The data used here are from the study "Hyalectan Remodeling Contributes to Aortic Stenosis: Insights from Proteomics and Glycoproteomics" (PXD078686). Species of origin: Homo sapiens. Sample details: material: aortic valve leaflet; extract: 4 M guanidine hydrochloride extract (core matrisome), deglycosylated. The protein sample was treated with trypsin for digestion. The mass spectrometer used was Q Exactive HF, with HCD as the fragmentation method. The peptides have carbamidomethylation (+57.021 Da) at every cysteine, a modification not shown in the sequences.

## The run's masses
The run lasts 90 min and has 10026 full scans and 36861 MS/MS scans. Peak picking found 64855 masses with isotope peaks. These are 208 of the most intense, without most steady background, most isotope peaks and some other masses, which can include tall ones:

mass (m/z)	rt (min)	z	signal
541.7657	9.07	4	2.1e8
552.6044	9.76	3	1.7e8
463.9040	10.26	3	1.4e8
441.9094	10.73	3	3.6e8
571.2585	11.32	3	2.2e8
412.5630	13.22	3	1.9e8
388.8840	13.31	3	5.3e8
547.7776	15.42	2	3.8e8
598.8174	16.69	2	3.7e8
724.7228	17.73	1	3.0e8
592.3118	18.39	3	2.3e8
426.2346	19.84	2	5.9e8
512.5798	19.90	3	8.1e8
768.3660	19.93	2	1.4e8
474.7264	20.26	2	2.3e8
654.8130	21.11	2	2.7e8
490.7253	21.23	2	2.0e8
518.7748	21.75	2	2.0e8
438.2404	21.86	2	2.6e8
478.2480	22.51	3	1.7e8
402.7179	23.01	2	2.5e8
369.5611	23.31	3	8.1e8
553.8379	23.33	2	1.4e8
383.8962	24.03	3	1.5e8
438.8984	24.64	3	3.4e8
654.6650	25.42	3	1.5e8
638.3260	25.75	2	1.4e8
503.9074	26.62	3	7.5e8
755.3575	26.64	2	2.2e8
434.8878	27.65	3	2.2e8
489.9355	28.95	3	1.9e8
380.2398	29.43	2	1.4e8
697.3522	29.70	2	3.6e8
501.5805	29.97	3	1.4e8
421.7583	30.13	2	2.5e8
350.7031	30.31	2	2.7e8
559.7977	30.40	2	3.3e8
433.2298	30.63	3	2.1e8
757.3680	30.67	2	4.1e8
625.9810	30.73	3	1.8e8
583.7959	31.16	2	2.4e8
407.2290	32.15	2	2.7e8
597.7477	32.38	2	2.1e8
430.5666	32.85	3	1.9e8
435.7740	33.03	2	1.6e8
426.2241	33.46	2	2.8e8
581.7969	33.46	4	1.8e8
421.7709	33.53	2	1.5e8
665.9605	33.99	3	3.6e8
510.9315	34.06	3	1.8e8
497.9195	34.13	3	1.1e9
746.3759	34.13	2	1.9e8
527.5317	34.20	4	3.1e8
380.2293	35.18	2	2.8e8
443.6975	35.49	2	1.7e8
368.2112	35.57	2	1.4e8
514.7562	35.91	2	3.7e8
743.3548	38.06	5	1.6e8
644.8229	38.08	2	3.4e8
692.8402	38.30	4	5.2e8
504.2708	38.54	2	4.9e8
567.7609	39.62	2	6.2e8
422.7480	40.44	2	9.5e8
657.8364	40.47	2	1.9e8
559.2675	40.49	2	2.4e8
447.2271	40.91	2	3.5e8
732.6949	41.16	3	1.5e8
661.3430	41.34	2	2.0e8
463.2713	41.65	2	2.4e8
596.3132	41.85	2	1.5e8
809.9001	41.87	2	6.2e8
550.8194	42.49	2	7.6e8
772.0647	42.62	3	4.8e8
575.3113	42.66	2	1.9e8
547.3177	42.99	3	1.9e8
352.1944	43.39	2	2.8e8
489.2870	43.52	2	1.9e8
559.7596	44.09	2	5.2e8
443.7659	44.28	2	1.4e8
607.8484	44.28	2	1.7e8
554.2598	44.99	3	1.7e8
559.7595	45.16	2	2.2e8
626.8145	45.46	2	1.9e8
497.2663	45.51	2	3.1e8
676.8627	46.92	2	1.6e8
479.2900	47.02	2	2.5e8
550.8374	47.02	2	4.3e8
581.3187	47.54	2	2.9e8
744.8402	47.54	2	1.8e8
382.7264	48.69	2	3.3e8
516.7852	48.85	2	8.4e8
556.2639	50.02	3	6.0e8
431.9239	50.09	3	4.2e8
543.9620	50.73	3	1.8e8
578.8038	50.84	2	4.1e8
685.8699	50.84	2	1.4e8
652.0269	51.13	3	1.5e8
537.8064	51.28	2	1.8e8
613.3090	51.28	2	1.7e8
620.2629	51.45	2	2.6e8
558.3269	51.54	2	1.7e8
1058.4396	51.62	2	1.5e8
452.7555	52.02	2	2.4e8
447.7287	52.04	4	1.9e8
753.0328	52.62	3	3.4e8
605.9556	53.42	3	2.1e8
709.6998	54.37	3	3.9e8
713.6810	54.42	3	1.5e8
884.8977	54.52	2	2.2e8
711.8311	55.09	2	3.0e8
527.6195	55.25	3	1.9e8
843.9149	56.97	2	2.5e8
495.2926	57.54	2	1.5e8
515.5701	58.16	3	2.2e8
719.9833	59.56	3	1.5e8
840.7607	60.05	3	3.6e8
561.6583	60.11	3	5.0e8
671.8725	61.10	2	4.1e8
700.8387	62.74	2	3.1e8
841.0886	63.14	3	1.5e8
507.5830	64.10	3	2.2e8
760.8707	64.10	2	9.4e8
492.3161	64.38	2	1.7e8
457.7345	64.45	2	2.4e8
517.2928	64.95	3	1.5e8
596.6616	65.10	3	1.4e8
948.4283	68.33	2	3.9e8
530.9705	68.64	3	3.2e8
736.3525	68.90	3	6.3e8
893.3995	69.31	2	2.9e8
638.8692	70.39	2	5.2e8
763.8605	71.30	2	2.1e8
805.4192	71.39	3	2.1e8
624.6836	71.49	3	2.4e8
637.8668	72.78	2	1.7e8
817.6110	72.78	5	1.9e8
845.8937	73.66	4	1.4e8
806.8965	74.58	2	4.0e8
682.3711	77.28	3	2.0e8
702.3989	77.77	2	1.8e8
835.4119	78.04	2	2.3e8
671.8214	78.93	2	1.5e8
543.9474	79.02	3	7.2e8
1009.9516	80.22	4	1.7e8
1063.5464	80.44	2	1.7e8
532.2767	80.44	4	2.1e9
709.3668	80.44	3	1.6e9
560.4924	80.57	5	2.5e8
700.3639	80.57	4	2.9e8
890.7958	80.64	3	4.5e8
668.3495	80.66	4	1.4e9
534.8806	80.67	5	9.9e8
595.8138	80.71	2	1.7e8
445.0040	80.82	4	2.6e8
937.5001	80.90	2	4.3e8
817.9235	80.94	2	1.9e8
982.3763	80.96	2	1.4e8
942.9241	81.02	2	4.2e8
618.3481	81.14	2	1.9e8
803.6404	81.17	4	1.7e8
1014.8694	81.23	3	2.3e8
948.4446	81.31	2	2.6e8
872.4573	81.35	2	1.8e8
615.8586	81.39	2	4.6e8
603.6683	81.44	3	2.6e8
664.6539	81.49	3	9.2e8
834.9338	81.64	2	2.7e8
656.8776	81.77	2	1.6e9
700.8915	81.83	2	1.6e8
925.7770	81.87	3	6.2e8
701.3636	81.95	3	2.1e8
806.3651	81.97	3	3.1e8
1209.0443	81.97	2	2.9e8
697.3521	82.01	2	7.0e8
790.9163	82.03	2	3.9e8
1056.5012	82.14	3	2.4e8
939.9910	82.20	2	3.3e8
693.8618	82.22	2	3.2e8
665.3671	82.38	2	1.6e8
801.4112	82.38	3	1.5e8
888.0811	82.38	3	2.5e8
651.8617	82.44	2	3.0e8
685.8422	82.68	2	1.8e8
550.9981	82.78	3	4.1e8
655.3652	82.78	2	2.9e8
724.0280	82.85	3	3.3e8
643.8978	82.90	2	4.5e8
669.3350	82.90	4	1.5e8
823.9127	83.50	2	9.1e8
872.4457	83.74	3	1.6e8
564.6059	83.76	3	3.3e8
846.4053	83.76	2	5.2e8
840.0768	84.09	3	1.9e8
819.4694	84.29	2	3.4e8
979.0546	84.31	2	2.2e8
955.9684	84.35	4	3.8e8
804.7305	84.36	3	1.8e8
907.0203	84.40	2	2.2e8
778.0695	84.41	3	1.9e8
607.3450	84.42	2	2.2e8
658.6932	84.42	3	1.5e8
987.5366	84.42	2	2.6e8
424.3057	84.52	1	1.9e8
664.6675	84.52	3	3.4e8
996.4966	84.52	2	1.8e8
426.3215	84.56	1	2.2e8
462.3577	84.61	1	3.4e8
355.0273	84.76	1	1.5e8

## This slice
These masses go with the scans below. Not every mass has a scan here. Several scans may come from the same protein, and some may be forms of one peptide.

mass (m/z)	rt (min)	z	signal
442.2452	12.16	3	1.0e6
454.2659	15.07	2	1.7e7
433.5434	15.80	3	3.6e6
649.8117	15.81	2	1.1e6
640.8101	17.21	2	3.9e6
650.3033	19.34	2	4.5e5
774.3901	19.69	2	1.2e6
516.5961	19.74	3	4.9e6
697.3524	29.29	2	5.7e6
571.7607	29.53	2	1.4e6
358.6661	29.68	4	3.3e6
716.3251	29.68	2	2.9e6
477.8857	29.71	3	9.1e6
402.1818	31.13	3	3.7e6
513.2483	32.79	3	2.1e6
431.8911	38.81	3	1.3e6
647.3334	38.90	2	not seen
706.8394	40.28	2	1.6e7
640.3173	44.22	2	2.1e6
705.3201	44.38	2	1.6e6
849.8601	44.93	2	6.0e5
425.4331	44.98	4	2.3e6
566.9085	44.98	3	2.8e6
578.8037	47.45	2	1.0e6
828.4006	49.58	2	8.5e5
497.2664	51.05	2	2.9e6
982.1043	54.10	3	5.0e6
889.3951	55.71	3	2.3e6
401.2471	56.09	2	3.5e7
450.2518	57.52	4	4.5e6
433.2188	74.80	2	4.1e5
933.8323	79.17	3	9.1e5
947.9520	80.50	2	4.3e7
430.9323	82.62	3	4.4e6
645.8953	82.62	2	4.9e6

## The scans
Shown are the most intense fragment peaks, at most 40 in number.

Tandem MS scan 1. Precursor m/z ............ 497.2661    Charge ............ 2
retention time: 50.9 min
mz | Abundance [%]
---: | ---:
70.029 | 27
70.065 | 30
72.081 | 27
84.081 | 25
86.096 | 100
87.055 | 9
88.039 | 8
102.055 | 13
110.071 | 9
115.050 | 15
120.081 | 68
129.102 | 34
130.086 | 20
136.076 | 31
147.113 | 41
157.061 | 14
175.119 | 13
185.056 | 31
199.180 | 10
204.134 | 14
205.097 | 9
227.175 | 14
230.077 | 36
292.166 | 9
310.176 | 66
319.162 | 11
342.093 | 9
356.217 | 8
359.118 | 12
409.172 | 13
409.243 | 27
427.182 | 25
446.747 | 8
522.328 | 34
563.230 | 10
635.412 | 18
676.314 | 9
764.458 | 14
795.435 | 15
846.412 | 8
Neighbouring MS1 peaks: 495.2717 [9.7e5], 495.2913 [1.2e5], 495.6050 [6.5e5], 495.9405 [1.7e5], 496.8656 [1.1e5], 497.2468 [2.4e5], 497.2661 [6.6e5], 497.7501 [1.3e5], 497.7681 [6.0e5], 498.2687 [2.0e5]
First choice: DNELLVYK (confidence 99%)
From: Serum amyloid P-component (APCS, P02743)
Peak labels: [(72.08, "V immonium"), (84.08, "K-NH3 immonium"), (86.10, "L/I immonium"), (87.06, "N immonium"), (88.04, "a1"), (102.06, "E immonium"), (129.10, "y1-H2O"), (130.09, "y1-NH3"), (136.08, "Y immonium"), (147.11, "y1"), (199.18, "internal LL-CO"), (227.18, "internal LL"), (230.08, "b2"), (292.17, "y2-H2O"), (310.18, "y2"), (342.09, "b3-NH3"), (356.22, "internal ELL"), (359.12, "b3"), (409.24, "y3"), (522.33, "y4"), (635.41, "y5"), (764.46, "y6")]

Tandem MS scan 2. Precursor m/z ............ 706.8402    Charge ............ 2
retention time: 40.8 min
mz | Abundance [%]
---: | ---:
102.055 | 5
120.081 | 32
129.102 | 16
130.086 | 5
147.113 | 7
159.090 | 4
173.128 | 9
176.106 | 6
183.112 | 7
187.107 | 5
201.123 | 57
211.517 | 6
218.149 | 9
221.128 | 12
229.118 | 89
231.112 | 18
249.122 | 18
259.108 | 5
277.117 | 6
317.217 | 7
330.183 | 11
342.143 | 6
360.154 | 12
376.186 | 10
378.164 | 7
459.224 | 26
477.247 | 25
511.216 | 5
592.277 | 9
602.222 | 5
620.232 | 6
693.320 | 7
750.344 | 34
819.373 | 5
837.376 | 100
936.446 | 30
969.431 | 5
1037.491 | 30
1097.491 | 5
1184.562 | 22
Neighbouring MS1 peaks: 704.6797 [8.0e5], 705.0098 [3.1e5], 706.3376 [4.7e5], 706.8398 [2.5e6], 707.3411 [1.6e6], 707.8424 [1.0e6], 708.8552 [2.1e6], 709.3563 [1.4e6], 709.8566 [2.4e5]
First choice: VEFTVSGTDCVAK (confidence 99%)
From: Alpha-2-HS-glycoprotein (AHSG, P02765)
Peak labels: [(102.06, "E immonium"), (120.08, "F immonium"), (129.10, "y1-H2O"), (130.09, "y1-NH3"), (147.11, "y1"), (187.11, "internal VS"), (201.12, "a2"), (218.15, "y2"), (221.13, "internal FT-CO"), (229.12, "b2"), (231.11, "internal FT-H2O"), (249.12, "internal FT"), (259.11, "internal EF-H2O"), (277.12, "internal EF"), (317.22, "y3"), (360.15, "internal EFT-H2O"), (376.19, "b3"), (378.16, "internal EFT"), (459.22, "b4-H2O"), (477.25, "y4"), (592.28, "y5"), (693.32, "y6"), (750.34, "y7"), (819.37, "y8-H2O"), (837.38, "y8"), (1037.49, "y10"), (1184.56, "y11")]

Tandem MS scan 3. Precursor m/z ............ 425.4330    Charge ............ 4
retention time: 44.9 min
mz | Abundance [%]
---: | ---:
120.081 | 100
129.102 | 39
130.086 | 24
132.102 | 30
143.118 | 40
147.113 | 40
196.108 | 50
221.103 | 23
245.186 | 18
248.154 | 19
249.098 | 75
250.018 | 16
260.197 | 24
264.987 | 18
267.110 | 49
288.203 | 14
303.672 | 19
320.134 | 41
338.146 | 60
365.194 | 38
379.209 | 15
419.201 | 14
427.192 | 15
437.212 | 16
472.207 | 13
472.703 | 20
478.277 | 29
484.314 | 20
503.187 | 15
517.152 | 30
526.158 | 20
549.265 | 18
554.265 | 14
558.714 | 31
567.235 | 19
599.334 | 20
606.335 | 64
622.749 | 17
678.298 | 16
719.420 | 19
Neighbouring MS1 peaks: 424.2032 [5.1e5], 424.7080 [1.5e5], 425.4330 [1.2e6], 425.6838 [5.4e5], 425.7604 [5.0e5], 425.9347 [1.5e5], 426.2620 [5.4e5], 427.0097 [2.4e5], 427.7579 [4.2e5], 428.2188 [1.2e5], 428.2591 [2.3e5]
First choice: EHAVEGDCDFQLLK, carrying a calcium ion in place of two protons (+37.947 Da) at an undetermined site (confidence 90%)
From: Alpha-2-HS-glycoprotein (AHSG, P02765)
Peak labels: [(120.08, "F immonium"), (129.10, "y1-H2O"), (130.09, "y1-NH3"), (147.11, "y1"), (249.10, "b2-H2O"), (260.20, "y2"), (267.11, "b2"), (320.13, "b3-H2O"), (338.15, "b3"), (419.20, "b4-H2O"), (437.21, "b4"), (484.31, "y4-NH3"), (517.15, "b9-H2O++"), (526.16, "b9++"), (567.24, "y9++"), (622.75, "y10-H2O++")]

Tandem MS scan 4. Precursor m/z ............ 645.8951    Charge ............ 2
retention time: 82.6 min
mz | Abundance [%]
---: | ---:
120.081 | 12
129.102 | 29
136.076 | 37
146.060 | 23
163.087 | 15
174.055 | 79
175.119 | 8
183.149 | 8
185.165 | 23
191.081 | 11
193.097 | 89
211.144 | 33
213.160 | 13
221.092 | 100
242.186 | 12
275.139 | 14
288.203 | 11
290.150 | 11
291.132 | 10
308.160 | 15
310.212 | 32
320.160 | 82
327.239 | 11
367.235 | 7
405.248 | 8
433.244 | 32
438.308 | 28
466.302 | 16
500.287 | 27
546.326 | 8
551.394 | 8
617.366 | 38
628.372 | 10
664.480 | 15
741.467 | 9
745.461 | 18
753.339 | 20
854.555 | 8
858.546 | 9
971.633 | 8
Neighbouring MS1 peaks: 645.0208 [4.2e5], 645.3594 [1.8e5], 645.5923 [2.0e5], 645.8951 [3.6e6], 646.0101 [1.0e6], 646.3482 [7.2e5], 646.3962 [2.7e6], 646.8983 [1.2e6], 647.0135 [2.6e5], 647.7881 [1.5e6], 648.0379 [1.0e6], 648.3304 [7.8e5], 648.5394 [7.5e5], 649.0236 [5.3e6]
First choice: GYVIIKPLVW(kyn)V (confidence 90%)
From: Serum amyloid P-component (APCS, P02743)
Peak labels: [(136.08, "Y immonium"), (183.15, "internal PL-CO"), (185.17, "internal VI-CO"), (193.10, "a2"), (211.14, "internal PL"), (213.16, "internal VI"), (221.09, "b2"), (242.19, "internal IK"), (290.15, "y2-H2O"), (308.16, "y2"), (310.21, "internal PLV"), (320.16, "b3"), (405.25, "a4"), (433.24, "b4"), (438.31, "internal KPLV"), (500.29, "internal PLVW(kyn)"), (546.33, "b5"), (617.37, "y5"), (745.46, "y6"), (858.55, "y7"), (971.63, "y8")]

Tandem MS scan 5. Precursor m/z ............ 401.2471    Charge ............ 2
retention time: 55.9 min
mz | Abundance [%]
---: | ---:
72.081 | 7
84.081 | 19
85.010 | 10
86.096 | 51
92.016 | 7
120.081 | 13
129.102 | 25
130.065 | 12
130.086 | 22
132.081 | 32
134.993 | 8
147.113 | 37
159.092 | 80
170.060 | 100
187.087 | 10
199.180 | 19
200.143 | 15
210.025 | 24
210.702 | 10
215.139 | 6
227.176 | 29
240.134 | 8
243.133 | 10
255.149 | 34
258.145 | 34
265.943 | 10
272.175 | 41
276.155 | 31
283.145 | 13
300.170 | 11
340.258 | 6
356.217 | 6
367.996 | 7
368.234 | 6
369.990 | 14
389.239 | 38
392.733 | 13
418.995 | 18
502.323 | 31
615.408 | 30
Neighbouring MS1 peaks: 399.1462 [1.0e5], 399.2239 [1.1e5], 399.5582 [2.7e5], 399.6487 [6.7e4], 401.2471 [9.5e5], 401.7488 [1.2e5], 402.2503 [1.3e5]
First choice: WLLLGTV (confidence 75%); GNKLLEK (confidence 20%)
The fragments do not clearly separate these candidates.
From: Collagen alpha-2(IV) chain (COL4A2, P08572), if the peptide is right
Peak labels (top candidate): [(72.08, "V immonium"), (86.10, "L/I immonium"), (159.09, "W immonium"), (199.18, "internal LL-CO"), (227.18, "internal LL"), (258.15, "y3-H2O"), (272.18, "a2"), (276.16, "y3"), (300.17, "b2"), (340.26, "internal LLL"), (389.24, "y4"), (392.73, "precursor-NH3++"), (502.32, "y5"), (615.41, "y6")]

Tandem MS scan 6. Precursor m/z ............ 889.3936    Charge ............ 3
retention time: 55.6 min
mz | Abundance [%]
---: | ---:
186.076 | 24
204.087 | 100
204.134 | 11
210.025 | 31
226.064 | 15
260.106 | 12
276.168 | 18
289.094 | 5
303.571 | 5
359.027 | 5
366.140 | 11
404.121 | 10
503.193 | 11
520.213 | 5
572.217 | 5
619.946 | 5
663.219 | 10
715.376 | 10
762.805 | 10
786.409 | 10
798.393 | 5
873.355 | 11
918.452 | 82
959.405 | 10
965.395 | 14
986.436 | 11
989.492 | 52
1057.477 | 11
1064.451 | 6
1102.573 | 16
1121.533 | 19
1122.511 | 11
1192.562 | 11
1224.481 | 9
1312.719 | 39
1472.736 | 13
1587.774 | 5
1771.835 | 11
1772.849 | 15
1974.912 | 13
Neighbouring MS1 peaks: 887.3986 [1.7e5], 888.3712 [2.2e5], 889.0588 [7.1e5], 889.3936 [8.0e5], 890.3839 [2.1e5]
First choice: VCQDCPLLAPLN(HexNAc2Hex3)DTR selected as M+2 (confidence 90%)
From: Alpha-2-HS-glycoprotein (AHSG, P02765)
Peak labels: [(186.08, "HexNAc-H2O"), (204.09, "HexNAc"), (260.11, "b2"), (276.17, "y2"), (366.14, "HexHexNAc"), (404.12, "internal CQD"), (503.19, "b4"), (663.22, "b5"), (715.38, "y6"), (786.41, "y7"), (873.36, "b7"), (986.44, "b8"), (1057.48, "b9"), (1771.84, "Y0"), (1772.85, "Y0 isotope"), (1974.91, "Y1")]

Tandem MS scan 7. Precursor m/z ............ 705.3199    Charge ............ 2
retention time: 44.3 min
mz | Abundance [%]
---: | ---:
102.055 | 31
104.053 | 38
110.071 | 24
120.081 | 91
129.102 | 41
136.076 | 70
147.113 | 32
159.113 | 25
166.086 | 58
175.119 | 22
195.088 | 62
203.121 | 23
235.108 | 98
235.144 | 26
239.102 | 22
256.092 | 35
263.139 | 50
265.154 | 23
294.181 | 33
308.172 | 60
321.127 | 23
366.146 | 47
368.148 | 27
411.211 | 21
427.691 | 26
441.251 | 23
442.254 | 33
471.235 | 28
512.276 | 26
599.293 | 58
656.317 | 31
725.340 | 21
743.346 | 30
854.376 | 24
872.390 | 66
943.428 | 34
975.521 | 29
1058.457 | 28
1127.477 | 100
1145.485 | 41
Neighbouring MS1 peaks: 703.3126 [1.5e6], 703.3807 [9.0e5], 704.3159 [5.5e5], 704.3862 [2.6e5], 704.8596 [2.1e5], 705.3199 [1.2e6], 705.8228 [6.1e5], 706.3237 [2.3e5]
First choice: GHIYQGSEADSVF (confidence 99%)
From: Complement C1q subcomponent subunit A (C1QA, P02745)
Peak labels: [(102.06, "E immonium"), (110.07, "H immonium"), (120.08, "F immonium"), (136.08, "Y immonium"), (166.09, "y1"), (195.09, "b2"), (265.15, "y2"), (308.17, "b3"), (427.69, "b8-H2O++"), (471.24, "b4"), (599.29, "b5"), (656.32, "b6"), (725.34, "b7-H2O"), (743.35, "b7"), (854.38, "b8-H2O"), (872.39, "b8"), (943.43, "b9"), (1058.46, "b10"), (1127.48, "b11-H2O"), (1145.49, "b11")]

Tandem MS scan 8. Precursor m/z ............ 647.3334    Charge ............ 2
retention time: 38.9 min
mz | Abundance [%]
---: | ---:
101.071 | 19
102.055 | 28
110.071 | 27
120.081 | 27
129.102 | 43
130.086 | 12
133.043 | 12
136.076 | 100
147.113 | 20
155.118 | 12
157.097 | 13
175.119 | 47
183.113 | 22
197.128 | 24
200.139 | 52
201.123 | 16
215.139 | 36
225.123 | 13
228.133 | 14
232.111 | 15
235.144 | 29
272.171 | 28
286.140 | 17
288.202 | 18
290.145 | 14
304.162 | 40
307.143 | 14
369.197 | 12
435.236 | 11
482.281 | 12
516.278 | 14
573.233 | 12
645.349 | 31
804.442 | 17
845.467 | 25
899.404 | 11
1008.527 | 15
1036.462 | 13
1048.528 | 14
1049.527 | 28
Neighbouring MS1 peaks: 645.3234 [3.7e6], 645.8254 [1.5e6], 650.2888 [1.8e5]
First choice: VGEYSLYIGRH (confidence 99%)
From: Serum amyloid P-component (APCS, P02743)
Peak labels: [(102.06, "E immonium"), (110.07, "H immonium"), (129.10, "a2"), (136.08, "Y immonium"), (157.10, "b2"), (286.14, "b3"), (369.20, "y3"), (482.28, "y4"), (645.35, "y5"), (845.47, "y7"), (1008.53, "y8")]

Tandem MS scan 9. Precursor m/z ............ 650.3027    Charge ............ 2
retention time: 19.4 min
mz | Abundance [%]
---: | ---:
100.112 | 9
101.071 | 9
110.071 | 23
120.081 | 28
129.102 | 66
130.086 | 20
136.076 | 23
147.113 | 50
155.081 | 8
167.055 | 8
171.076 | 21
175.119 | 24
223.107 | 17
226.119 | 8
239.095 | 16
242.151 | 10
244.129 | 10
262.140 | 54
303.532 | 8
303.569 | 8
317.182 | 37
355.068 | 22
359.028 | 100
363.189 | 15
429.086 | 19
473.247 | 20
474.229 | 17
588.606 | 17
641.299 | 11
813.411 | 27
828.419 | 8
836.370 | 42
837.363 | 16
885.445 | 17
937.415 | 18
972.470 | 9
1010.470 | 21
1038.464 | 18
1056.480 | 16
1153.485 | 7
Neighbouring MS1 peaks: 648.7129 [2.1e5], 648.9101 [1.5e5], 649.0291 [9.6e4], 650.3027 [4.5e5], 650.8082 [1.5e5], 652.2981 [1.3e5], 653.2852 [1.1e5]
First choice: RSLGFCDTTN(deam)K (confidence 99%)
From: Complement C1q subcomponent subunit A (C1QA, P02745)
Peak labels: [(120.08, "F immonium"), (129.10, "y1-H2O"), (130.09, "y1-NH3"), (147.11, "y1"), (244.13, "y2-H2O"), (262.14, "y2"), (363.19, "y3"), (641.30, "precursor-H2O++"), (836.37, "b7"), (937.42, "b8"), (1010.47, "a9"), (1038.46, "b9"), (1056.48, "y9"), (1153.49, "b10")]

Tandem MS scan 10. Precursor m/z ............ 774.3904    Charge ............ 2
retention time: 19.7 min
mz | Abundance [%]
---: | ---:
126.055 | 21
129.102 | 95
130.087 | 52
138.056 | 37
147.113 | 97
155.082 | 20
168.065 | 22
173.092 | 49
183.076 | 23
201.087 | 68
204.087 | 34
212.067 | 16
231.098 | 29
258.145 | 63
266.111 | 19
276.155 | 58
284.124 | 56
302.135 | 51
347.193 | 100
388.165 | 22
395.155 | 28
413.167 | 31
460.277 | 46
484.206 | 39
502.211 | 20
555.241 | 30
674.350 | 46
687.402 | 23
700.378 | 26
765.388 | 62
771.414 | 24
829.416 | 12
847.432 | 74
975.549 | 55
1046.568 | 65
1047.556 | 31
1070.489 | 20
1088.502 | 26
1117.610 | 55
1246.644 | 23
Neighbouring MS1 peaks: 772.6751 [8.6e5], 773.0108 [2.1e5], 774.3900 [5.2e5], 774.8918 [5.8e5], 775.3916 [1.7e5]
First choice: EATEAAKCNLLAEK (confidence 99%)
From: Alpha-2-HS-glycoprotein (AHSG, P02765)
Peak labels: [(129.10, "y1-H2O"), (130.09, "y1-NH3"), (147.11, "y1"), (173.09, "a2"), (183.08, "b2-H2O"), (201.09, "b2"), (231.10, "internal TE"), (258.15, "y2-H2O"), (276.16, "y2"), (284.12, "b3-H2O"), (302.14, "b3"), (347.19, "y3"), (388.17, "internal CNL"), (413.17, "b4-H2O"), (460.28, "y4"), (484.21, "b5-H2O"), (502.21, "b5"), (555.24, "b6-H2O"), (674.35, "y12++"), (687.40, "y6"), (765.39, "precursor-H2O++"), (829.42, "y7-H2O"), (847.43, "y7"), (1046.57, "y9"), (1070.49, "b10-H2O"), (1088.50, "b10"), (1117.61, "y10"), (1246.64, "y11")]

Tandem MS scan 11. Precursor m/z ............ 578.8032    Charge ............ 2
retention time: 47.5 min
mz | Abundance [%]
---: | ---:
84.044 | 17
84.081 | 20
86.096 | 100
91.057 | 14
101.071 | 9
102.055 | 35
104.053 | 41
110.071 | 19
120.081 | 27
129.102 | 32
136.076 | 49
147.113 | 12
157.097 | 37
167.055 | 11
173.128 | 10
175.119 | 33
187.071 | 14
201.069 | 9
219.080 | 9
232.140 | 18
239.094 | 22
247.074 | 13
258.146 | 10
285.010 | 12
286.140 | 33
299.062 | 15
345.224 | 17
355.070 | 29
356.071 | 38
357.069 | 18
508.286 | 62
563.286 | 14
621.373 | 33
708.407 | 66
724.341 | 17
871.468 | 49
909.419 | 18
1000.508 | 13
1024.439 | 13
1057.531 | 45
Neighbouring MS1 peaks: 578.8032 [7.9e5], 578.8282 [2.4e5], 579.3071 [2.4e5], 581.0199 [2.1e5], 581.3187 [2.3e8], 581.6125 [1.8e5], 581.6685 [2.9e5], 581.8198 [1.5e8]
Relative to scan 8, the neutral mass is about 137.06 Da lighter. Recurring here: that scan's b2 and b3. Shifted by that mass: that scan's y3 to 232.14 (y2 here), y4 to 345.22 (y3 here), y5 to 508.29 (y4 here), y7 to 708.41 (y6 here), y8 to 871.47 (y7 here).
First choice: VGEYSLYIGR (confidence 99%)
From: Serum amyloid P-component (APCS, P02743)
Peak labels: [(84.04, "E-H2O immonium"), (86.10, "L/I immonium"), (102.06, "E immonium"), (129.10, "a2"), (136.08, "Y immonium"), (157.10, "b2"), (175.12, "y1"), (187.07, "internal GE"), (232.14, "y2"), (258.15, "a3"), (286.14, "b3"), (345.22, "y3"), (508.29, "y4"), (621.37, "y5"), (708.41, "y6"), (871.47, "y7"), (1000.51, "y8"), (1057.53, "y9")]

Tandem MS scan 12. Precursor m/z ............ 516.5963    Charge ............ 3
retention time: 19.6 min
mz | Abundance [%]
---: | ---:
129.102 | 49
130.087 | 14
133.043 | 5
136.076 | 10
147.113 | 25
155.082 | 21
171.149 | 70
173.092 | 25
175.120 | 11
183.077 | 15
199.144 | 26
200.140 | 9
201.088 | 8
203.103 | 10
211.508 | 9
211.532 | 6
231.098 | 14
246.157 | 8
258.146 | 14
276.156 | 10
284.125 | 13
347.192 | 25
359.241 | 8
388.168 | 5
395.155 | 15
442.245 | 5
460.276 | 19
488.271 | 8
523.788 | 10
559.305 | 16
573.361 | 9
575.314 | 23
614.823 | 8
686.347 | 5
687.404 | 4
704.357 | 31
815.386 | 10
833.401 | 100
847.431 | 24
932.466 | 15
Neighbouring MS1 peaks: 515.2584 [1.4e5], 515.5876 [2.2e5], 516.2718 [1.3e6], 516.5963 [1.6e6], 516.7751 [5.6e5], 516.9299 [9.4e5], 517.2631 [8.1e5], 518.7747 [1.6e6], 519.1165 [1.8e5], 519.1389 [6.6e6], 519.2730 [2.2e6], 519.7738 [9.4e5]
Same neutral mass as scan 10, in a different charge state and at about the same time. Shared peaks include scan 10's b2, y1, y2, y3, y4, y6 and y7.
First choice: EATEAAKCNLLAEK (confidence 99%)
From: Alpha-2-HS-glycoprotein (AHSG, P02765)
Peak labels: [(129.10, "y1-H2O"), (130.09, "y1-NH3"), (133.04, "C(cam) immonium"), (147.11, "y1"), (173.09, "a2"), (183.08, "b2-H2O"), (201.09, "b2"), (258.15, "y2-H2O"), (276.16, "y2"), (284.13, "b3-H2O"), (347.19, "y3"), (388.17, "internal CNL"), (460.28, "y4"), (488.27, "y8++"), (523.79, "y9++"), (559.31, "y10++"), (573.36, "y5"), (614.82, "y11-H2O++"), (687.40, "y6"), (847.43, "y7")]
Probably mixed in: VVEESELAR [z=2] - y1 175.12, b2 199.14, y2 246.16, y3 359.24, y5 575.31, y6 704.36, y7 833.40, y8 932.47

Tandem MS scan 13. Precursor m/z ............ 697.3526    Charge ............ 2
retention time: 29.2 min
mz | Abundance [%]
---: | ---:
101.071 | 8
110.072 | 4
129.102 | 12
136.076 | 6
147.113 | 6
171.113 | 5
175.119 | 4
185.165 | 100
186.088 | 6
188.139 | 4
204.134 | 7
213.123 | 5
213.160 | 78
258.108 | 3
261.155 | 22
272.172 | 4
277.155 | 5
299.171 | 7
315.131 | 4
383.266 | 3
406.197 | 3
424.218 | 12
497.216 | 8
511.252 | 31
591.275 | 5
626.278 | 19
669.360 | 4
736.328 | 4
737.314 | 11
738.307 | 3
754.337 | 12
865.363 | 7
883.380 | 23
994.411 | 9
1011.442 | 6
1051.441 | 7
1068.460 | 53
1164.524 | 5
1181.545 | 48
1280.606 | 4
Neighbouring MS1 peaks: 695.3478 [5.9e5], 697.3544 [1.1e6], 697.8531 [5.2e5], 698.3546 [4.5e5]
First choice: IVLGQEQDSYGGK (confidence 99%)
From: Serum amyloid P-component (APCS, P02743)
Peak labels: [(101.07, "Q immonium"), (129.10, "y1-H2O"), (136.08, "Y immonium"), (147.11, "y1"), (171.11, "internal LG"), (185.17, "a2"), (186.09, "internal GQ"), (204.13, "y2"), (213.16, "b2"), (258.11, "internal QE"), (261.16, "y3"), (299.17, "internal LGQ"), (315.13, "internal GQE"), (383.27, "b4"), (424.22, "y4"), (497.22, "y9-H2O++"), (511.25, "y5"), (591.28, "y11++"), (626.28, "y6"), (736.33, "y7-H2O"), (737.31, "y7-NH3"), (754.34, "y7"), (865.36, "y8-H2O"), (883.38, "y8"), (994.41, "y9-NH3"), (1011.44, "y9"), (1051.44, "y10-NH3"), (1068.46, "y10"), (1164.52, "y11-NH3"), (1181.55, "y11"), (1280.61, "y12")]

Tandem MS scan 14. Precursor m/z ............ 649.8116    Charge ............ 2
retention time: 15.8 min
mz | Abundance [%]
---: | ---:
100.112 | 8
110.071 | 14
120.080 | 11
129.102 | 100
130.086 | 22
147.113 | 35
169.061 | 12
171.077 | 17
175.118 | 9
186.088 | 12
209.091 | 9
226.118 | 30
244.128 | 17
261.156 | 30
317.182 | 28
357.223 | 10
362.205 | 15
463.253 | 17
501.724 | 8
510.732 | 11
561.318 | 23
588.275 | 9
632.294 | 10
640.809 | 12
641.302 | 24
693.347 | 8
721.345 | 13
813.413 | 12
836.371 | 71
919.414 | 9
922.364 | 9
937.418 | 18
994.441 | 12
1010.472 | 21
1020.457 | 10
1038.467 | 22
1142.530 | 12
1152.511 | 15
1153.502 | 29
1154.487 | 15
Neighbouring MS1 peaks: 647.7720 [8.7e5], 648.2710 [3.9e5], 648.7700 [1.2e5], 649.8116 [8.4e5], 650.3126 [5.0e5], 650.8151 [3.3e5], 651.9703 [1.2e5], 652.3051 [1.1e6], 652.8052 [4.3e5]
Relative to scan 9, this peptide measures about 0.98 Da lighter. Shared peaks include that scan's b7, b8, b9 and y1. Shifted by that mass: that scan's b10 to 1152.51, y2 to 261.16, y3 to 362.21.
First choice: RSLGFCDTTNK (confidence 99%)
From: Complement C1q subcomponent subunit A (C1QA, P02745)
Peak labels: [(120.08, "F immonium"), (129.10, "y1-H2O"), (130.09, "y1-NH3"), (147.11, "y1"), (244.13, "y2-NH3"), (261.16, "y2"), (357.22, "b3"), (362.21, "y3"), (463.25, "y4"), (510.73, "b9-H2O++"), (561.32, "b5"), (640.81, "precursor-H2O++"), (641.30, "precursor-NH3++"), (693.35, "a6"), (721.35, "b6"), (836.37, "b7"), (919.41, "b8-H2O"), (937.42, "b8"), (1010.47, "a9"), (1020.46, "b9-H2O"), (1038.47, "b9"), (1152.51, "b10")]

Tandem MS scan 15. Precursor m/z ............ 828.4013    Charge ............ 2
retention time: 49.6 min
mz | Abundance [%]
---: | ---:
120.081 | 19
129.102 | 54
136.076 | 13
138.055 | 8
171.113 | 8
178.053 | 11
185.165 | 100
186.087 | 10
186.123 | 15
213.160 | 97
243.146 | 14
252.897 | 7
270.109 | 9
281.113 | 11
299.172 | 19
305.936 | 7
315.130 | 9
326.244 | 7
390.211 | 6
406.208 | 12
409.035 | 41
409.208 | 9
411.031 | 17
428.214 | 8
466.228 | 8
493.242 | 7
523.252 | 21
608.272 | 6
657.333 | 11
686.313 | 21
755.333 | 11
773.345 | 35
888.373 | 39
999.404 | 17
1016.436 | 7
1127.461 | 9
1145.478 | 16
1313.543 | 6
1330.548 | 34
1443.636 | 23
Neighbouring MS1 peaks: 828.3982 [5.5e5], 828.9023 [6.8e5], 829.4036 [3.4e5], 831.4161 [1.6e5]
Relative to scan 13, this peptide measures about 262.10 Da heavier. Recurring here: scan 13's b2. Shifted by that mass: scan 13's y1 to 409.21 (y3 here), y2 to 466.23 (y4 here), y3 to 523.25 (y5 here), y4 to 686.31 (y6 here), y5 to 773.35 (y7 here).
First choice: IVLGQEQDSYGGKFD (confidence 99%)
From: Serum amyloid P-component (APCS, P02743)
Peak labels: [(120.08, "F immonium"), (136.08, "Y immonium"), (171.11, "internal LG"), (185.17, "a2"), (186.09, "internal GQ"), (186.12, "internal GK"), (213.16, "b2"), (243.15, "internal GGK"), (281.11, "y2"), (299.17, "internal LGQ"), (315.13, "internal GQE"), (326.24, "b3"), (390.21, "internal GGKF"), (406.21, "internal YGGK"), (409.21, "y3"), (428.21, "internal LGQE"), (466.23, "y4"), (523.25, "y5"), (686.31, "y6"), (755.33, "y7-H2O"), (773.35, "y7"), (888.37, "y8"), (999.40, "y9-NH3"), (1016.44, "y9"), (1127.46, "y10-H2O"), (1145.48, "y10"), (1330.55, "y12"), (1443.64, "y13")]

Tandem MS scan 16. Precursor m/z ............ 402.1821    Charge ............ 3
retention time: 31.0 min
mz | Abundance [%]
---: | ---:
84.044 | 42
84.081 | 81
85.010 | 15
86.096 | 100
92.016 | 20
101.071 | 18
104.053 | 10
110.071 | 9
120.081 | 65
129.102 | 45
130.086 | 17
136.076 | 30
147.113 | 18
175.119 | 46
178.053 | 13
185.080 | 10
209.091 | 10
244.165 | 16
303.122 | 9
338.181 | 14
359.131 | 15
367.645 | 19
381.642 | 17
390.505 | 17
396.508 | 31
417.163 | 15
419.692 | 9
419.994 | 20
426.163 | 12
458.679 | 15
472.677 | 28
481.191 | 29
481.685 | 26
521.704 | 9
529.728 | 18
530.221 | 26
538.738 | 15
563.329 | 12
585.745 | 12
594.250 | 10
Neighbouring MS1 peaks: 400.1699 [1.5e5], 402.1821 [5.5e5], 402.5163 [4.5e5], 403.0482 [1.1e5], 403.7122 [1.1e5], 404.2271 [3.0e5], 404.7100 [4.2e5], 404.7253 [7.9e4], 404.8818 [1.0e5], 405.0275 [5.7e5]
First choice: QGYFVEAQPK + a calcium ion in place of two protons (+37.947 Da) (site open) (confidence 30%)
From: Serum amyloid P-component (APCS, P02743), if the peptide is right
Peak labels: [(84.04, "Q-NH3 immonium"), (84.08, "K-NH3 immonium"), (101.07, "a1"), (120.08, "F immonium"), (129.10, "y1-H2O"), (130.09, "y1-NH3"), (136.08, "Y immonium"), (147.11, "y1"), (244.17, "y2"), (396.51, "precursor-NH3+++"), (419.69, "y7-H2O++"), (529.73, "y9-H2O++"), (530.22, "y9-NH3++"), (538.74, "y9++")]

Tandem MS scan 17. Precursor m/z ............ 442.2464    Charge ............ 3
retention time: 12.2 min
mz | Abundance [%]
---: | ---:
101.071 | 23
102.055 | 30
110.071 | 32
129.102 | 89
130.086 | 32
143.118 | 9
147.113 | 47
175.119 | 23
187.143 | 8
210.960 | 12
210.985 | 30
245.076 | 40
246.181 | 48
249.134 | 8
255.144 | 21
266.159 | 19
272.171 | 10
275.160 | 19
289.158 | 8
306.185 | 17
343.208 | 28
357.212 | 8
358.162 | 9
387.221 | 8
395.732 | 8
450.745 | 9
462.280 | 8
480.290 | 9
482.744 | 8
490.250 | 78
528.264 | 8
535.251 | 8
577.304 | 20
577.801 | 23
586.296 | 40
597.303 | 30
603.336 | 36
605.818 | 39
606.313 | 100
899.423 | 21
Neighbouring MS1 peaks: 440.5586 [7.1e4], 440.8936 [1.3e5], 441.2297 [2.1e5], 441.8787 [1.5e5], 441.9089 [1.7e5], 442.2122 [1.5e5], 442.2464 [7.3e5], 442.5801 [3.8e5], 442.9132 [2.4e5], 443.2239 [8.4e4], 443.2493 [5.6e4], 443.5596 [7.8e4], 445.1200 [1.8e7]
First choice: KHTLNQIDEVK (confidence 99%)
From: Alpha-2-HS-glycoprotein (AHSG, P02765)
Peak labels: [(101.07, "Q immonium"), (102.06, "E immonium"), (110.07, "H immonium"), (129.10, "y1-H2O"), (130.09, "y1-NH3"), (147.11, "y1"), (246.18, "y2"), (249.13, "b2-NH3"), (266.16, "b2"), (289.16, "b5-NH3++"), (357.21, "y3-H2O"), (358.16, "internal IDE"), (462.28, "b4-H2O"), (480.29, "b4"), (490.25, "y4"), (577.30, "b5-NH3"), (603.34, "y5")]

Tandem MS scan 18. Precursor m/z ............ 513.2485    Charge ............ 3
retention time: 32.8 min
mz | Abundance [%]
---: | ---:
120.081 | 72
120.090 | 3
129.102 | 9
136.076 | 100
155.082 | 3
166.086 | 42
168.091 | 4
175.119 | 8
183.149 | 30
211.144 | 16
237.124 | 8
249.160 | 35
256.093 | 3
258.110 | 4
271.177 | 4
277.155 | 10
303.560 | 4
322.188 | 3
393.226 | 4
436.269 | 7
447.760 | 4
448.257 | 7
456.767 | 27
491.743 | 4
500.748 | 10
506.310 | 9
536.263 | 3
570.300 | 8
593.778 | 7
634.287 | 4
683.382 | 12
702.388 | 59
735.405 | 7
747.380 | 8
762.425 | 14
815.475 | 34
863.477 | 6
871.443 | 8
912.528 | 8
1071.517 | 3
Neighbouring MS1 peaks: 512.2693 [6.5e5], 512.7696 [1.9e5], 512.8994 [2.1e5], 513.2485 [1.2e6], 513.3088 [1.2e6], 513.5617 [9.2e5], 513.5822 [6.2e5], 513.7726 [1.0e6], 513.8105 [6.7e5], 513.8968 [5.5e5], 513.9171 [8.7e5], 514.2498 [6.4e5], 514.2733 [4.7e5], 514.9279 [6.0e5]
Relative to scan 7, the neutral mass is about 128.10 Da heavier. Recurring here: that scan's y1. Moved by the same mass: scan 7's b3 to 436.27 (b4 here), b7 to 871.44 (b8 here), b9 to 1071.52 (b10 here).
First choice: KGHIYQGSEADSVF (confidence 85%)
From: Complement C1q subcomponent subunit A (C1QA, P02745)
Peak labels: [(120.08, "F immonium"), (136.08, "Y immonium"), (166.09, "y1"), (249.16, "internal IY-CO"), (277.16, "internal IY"), (436.27, "b4"), (491.74, "b9-H2O++"), (500.75, "b9++"), (536.26, "b10++"), (593.78, "b11++"), (871.44, "b8"), (1071.52, "b10")]

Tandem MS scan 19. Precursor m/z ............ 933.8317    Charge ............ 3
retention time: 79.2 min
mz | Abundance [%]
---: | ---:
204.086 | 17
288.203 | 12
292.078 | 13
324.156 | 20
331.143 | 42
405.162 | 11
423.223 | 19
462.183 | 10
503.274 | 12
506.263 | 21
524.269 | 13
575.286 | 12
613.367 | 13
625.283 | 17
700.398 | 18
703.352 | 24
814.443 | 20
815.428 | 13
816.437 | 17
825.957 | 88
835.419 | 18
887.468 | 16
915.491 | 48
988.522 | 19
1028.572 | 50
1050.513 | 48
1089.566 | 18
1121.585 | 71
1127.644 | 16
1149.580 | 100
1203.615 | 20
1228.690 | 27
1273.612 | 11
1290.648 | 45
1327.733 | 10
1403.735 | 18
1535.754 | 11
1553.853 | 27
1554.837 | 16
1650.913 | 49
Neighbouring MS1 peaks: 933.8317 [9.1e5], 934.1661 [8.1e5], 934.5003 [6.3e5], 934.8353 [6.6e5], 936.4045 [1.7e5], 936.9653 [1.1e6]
First choice: RSN(deam)YTPITNVPPEVTVLTNSPVELR selected as M+2 (confidence 40%); RSNYTPITNVPPEVTVLTNSPVELR selected as M+3 (confidence 25%); RSNYTPITN(deam)VPPEVTVLTNSPVELR selected as M+2 (confidence 20%)
The 1 Da shift has two readings: isotope or deamidation.
From: HLA class II histocompatibility antigen, DR alpha chain (HLA-DRA, P01903)
Peak labels (top candidate): [(288.20, "y2"), (324.16, "internal PPE"), (423.22, "internal VPPE"), (524.27, "internal PPEVT"), (613.37, "y5"), (700.40, "y6"), (814.44, "y7"), (825.96, "y15++"), (915.49, "y8"), (1028.57, "y9"), (1127.64, "y10"), (1228.69, "y11"), (1553.85, "y14"), (1650.91, "y15")]

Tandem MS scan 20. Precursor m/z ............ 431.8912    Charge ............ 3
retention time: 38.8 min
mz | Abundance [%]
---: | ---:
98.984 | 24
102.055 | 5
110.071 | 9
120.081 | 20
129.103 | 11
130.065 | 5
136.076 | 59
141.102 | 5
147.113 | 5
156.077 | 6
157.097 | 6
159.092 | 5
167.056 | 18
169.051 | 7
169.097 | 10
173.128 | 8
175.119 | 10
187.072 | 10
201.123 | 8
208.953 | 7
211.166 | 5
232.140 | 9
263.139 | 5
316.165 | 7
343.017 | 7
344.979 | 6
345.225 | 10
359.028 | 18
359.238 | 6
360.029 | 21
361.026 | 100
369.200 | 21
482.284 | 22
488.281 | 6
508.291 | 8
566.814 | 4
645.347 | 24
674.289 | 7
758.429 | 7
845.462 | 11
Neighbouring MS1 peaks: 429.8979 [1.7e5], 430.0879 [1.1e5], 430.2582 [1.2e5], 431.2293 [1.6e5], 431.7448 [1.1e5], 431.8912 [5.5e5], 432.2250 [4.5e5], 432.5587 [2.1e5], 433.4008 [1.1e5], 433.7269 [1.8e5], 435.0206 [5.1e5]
The same neutral mass as scan 8, in a different charge state and at about the same time. The peaks in common include that scan's b2, y3, y4, y5 and y7.
First choice: VGEYSLYIGRH (confidence 99%)
From: Serum amyloid P-component (APCS, P02743)
Peak labels: [(102.06, "E immonium"), (110.07, "H immonium"), (129.10, "a2"), (136.08, "Y immonium"), (156.08, "y1"), (157.10, "b2"), (369.20, "y3"), (482.28, "y4"), (645.35, "y5"), (758.43, "y6"), (845.46, "y7")]

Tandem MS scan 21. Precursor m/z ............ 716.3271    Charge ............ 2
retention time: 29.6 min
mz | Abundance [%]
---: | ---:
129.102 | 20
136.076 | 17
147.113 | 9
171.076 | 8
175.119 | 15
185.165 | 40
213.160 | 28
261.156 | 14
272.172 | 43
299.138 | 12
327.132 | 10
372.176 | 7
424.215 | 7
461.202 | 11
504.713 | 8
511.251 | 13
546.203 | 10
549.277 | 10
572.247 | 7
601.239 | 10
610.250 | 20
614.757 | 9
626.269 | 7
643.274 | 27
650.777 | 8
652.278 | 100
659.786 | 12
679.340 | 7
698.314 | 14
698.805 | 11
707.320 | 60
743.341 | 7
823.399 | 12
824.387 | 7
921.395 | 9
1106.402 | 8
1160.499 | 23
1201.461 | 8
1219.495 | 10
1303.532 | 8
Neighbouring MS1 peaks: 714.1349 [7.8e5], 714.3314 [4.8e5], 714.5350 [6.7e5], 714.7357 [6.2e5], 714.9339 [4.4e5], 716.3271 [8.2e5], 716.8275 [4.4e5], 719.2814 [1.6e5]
Compared with scan 13, the neutral mass is about 37.95 Da heavier. The peaks in common include scan 13's b2, y1, y3, y4, y5 and y6. Moved by the same mass, divided by the ion's charge: that scan's y10 to 1106.40, y11 to 1219.50, y11++ to 610.25.
First choice: IVLGQEQDSYGGK plus a calcium ion in place of two protons (+37.947 Da), site not determined (confidence 90%)
From: Serum amyloid P-component (APCS, P02743)
Peak labels: [(129.10, "y1-H2O"), (136.08, "Y immonium"), (147.11, "y1"), (185.17, "a2"), (213.16, "b2"), (261.16, "y3"), (424.22, "y4"), (511.25, "y5"), (601.24, "y11-H2O++"), (610.25, "y11++"), (626.27, "y6"), (650.78, "y12-H2O++"), (659.79, "y12++"), (707.32, "precursor-H2O++"), (921.40, "b8"), (1106.40, "y10"), (1201.46, "y11-H2O"), (1219.50, "y11")]

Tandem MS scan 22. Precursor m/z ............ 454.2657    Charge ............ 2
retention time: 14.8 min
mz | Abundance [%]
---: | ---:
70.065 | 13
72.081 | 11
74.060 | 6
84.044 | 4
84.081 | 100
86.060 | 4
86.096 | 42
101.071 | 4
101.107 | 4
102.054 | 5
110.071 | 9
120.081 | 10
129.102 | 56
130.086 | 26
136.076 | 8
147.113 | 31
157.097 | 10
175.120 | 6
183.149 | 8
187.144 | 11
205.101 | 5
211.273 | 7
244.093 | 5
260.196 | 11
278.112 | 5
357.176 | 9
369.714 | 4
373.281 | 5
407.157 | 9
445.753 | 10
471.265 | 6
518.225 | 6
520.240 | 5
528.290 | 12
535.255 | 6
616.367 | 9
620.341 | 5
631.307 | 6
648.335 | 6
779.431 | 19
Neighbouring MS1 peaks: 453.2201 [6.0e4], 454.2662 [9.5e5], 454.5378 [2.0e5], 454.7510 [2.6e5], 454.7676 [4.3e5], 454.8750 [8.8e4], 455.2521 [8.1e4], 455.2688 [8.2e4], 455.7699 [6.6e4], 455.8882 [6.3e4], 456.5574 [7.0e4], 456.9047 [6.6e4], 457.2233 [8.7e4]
First choice: KYNELLK (confidence 85%)
From: Clusterin (CLU, P10909)
Peak labels: [(84.04, "E-H2O immonium"), (84.08, "K-NH3 immonium"), (86.10, "L/I immonium"), (101.11, "a1"), (102.05, "E immonium"), (129.10, "y1-H2O"), (130.09, "y1-NH3"), (136.08, "Y immonium"), (147.11, "y1"), (260.20, "y2"), (357.18, "internal NEL"), (373.28, "y3"), (407.16, "internal YNE"), (445.75, "precursor-NH3++"), (518.23, "b4-NH3"), (520.24, "internal YNEL"), (535.26, "b4"), (616.37, "y5"), (620.34, "a5"), (631.31, "b5-NH3"), (648.34, "b5"), (779.43, "y6")]

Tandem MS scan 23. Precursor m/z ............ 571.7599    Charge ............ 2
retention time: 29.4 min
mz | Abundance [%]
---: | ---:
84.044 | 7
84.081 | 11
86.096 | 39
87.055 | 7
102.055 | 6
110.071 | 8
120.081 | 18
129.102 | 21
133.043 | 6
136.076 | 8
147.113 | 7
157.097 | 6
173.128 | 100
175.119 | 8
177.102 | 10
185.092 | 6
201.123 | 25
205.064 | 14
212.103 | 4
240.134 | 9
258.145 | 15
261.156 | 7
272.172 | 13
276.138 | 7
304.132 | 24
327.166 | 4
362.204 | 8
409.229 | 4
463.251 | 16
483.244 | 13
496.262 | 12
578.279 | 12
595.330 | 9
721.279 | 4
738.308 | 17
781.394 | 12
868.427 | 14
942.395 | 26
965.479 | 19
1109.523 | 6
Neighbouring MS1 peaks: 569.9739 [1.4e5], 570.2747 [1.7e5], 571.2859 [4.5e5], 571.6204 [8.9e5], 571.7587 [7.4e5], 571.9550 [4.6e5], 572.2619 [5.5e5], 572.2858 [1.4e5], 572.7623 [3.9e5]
Against scan 14, the neutral mass is about 156.10 Da lighter. The peaks in common include that scan's y1, y2, y3 and y4. Moved by the same mass: scan 14's b3 to 201.12 (b2 here).
First choice: SLGFCDTTNK (confidence 99%)
From: Complement C1q subcomponent subunit A (C1QA, P02745)
Peak labels: [(84.08, "K-NH3 immonium"), (86.10, "L/I immonium"), (87.06, "N immonium"), (120.08, "F immonium"), (129.10, "y1-H2O"), (133.04, "C(cam) immonium"), (147.11, "y1"), (173.13, "a2"), (201.12, "b2"), (240.13, "b3-H2O"), (258.15, "b3"), (261.16, "y2"), (362.20, "y3"), (463.25, "y4"), (578.28, "y5"), (721.28, "y6-NH3"), (738.31, "y6"), (942.40, "y8")]

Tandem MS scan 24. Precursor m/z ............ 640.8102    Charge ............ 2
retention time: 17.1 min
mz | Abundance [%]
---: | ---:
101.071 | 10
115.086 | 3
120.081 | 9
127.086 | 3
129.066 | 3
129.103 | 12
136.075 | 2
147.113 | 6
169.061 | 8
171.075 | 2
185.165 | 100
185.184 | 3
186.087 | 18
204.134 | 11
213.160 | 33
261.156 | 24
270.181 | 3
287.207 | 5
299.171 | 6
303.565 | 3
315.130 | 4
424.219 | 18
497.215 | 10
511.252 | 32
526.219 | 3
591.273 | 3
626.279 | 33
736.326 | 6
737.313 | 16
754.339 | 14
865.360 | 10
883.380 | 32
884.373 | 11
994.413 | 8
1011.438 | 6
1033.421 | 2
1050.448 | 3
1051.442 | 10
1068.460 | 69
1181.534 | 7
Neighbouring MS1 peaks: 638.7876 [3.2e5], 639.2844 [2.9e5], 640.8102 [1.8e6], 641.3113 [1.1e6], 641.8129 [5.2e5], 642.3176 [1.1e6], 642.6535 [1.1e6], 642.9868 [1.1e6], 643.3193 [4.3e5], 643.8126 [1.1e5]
Compared with scan 13, this peptide measures about 113.08 Da lighter. Recurring here: that scan's y5, y6, y7, y8, y9, y10, y11 and y11++. Shifted by that mass: scan 13's b4 to 270.18 (b3 here).
First choice: VLGQEQDSYGGK (confidence 99%)
From: Serum amyloid P-component (APCS, P02743)
Peak labels: [(101.07, "Q immonium"), (129.10, "y1-H2O"), (136.08, "Y immonium"), (147.11, "y1"), (185.17, "a2"), (186.09, "internal GQ"), (204.13, "y2"), (213.16, "b2"), (261.16, "y3"), (270.18, "b3"), (299.17, "internal LGQ"), (315.13, "internal GQE"), (424.22, "y4"), (497.22, "y9-H2O++"), (511.25, "y5"), (526.22, "y10-NH3++"), (591.27, "y11++"), (626.28, "y6"), (736.33, "y7-H2O"), (737.31, "y7-NH3"), (754.34, "y7"), (883.38, "y8"), (994.41, "y9-NH3"), (1011.44, "y9"), (1050.45, "y10-H2O"), (1051.44, "y10-NH3"), (1068.46, "y10"), (1181.53, "y11")]

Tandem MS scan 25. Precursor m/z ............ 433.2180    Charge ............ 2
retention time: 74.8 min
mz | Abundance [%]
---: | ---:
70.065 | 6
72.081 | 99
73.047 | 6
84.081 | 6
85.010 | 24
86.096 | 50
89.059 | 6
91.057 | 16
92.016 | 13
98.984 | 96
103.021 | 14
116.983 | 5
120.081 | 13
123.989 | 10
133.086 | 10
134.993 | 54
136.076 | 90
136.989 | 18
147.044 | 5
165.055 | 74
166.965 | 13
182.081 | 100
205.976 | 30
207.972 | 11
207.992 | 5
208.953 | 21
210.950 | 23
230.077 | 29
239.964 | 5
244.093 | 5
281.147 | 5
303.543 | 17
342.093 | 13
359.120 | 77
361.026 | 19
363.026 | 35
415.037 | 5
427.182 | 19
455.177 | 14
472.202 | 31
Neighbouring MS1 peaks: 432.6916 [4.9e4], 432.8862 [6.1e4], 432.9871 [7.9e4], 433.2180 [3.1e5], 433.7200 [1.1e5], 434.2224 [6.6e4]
Relative to scan 1, the neutral mass is about 128.10 Da lighter. The peaks in common include scan 1's b2 and b3. Shifted by that mass: that scan's y2 to 182.08 (y1 here), y3 to 281.15 (y2 here).
First choice: DNELLVY (confidence 95%)
From: Serum amyloid P-component (APCS, P02743)
Peak labels: [(72.08, "V immonium"), (86.10, "L/I immonium"), (136.08, "Y immonium"), (182.08, "y1"), (230.08, "b2"), (244.09, "internal NE"), (281.15, "y2"), (342.09, "b3-NH3"), (359.12, "b3"), (455.18, "b4-NH3"), (472.20, "b4")]

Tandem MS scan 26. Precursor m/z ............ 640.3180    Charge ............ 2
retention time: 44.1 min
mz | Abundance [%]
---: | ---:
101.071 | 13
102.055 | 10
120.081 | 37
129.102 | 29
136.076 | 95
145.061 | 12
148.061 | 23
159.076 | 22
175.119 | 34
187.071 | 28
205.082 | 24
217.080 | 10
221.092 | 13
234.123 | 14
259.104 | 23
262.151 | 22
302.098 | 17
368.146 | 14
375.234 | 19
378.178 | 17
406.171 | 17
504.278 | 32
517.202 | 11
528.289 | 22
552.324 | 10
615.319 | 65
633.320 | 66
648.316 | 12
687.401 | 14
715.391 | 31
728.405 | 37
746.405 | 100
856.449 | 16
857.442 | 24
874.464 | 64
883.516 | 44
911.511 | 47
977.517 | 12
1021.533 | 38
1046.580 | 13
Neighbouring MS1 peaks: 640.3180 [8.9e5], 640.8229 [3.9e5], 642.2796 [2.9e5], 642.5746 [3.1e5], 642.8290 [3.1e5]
First choice: GSNFQLEEISR (confidence 99%)
From: Alpha-2-HS-glycoprotein (AHSG, P02765)
Peak labels: [(101.07, "Q immonium"), (102.06, "E immonium"), (120.08, "F immonium"), (145.06, "b2"), (175.12, "y1"), (259.10, "b3"), (262.15, "y2"), (375.23, "y3"), (378.18, "a4"), (406.17, "b4"), (504.28, "y4"), (517.20, "b5-NH3"), (633.32, "y5"), (746.41, "y6"), (856.45, "y7-H2O"), (857.44, "y7-NH3"), (874.46, "y7"), (1021.53, "y8")]

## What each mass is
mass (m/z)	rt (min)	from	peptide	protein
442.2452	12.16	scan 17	KHTLNQIDEVK	AHSG
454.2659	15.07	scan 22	KYNELLK	CLU
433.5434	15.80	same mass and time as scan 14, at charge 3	RSLGFCDTTNK	C1QA
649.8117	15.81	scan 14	RSLGFCDTTNK	C1QA
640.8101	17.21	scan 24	VLGQEQDSYGGK	APCS
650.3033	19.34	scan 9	RSLGFCDTTN(deam)K	C1QA
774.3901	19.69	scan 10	EATEAAKCNLLAEK	AHSG
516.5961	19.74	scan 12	EATEAAKCNLLAEK	AHSG
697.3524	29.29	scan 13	IVLGQEQDSYGGK	APCS
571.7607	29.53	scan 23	SLGFCDTTNK	C1QA
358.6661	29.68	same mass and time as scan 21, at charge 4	IVLGQEQDSYGGK plus a calcium ion in place of two protons (+37.947 Da), site not determined	APCS
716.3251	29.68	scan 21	IVLGQEQDSYGGK with a calcium ion in place of two protons (+37.947 Da) (unlocalised)	APCS
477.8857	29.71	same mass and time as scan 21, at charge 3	IVLGQEQDSYGGK plus a calcium ion in place of two protons (+37.947 Da), site not determined	APCS
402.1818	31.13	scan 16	QGYFVEAQPK with a calcium ion in place of two protons (+37.947 Da) (unlocalised) (only a guess)	APCS, if the peptide is right
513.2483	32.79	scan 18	KGHIYQGSEADSVF	C1QA
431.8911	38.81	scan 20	VGEYSLYIGRH	APCS
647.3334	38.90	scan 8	VGEYSLYIGRH	APCS
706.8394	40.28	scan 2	VEFTVSGTDCVAK	AHSG
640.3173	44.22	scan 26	GSNFQLEEISR	AHSG
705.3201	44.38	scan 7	GHIYQGSEADSVF	C1QA
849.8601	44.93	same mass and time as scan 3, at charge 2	EHAVEGDCDFQLLK with a calcium ion in place of two protons (+37.947 Da) (unlocalised)	AHSG
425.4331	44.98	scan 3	EHAVEGDCDFQLLK with a calcium ion in place of two protons (+37.947 Da); the site is not settled	AHSG
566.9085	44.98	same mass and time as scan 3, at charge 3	EHAVEGDCDFQLLK and a calcium ion in place of two protons (+37.947 Da), position not fixed by the fragments	AHSG
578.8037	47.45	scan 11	VGEYSLYIGR	APCS
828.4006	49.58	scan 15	IVLGQEQDSYGGKFD	APCS
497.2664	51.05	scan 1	DNELLVYK	APCS
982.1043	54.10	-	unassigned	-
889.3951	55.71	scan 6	VCQDCPLLAPLN(HexNAc2Hex3)DTR selected as M+2	AHSG
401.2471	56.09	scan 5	WLLLGTV (uncertain)	COL4A2, if the peptide is right
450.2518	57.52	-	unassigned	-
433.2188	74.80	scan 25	DNELLVY	APCS
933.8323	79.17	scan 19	RSN(deam)YTPITNVPPEVTVLTNSPVELR selected as M+2 (uncertain)	HLA-DRA
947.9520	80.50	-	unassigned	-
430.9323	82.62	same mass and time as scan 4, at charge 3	GYVIIKPLVW(kyn)V	APCS
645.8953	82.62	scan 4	GYVIIKPLVW(kyn)V	APCS

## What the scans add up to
- Scans 1, 4, 8, 11, 13, 15, 20, 21, 24 and 25: 8 peptides of Serum amyloid P-component (APCS, P02743). These scans cover residues 77-84, 87-97, 150-164 and 213-223 of its 223 residues. Scan 16 may belong here too.
- Scans 2, 3, 6, 10, 12, 17 and 26: 6 peptides of Alpha-2-HS-glycoprotein (AHSG, P02765). These scans cover residues 57-67, 107-120, 145-159, 177-187 and 199-225 of its 367 residues.
- Scans 7, 9, 14, 18 and 23: 4 peptides of Complement C1q subcomponent subunit A (C1QA, P02745). These scans cover residues 185-195 and 223-236 of its 245 residues.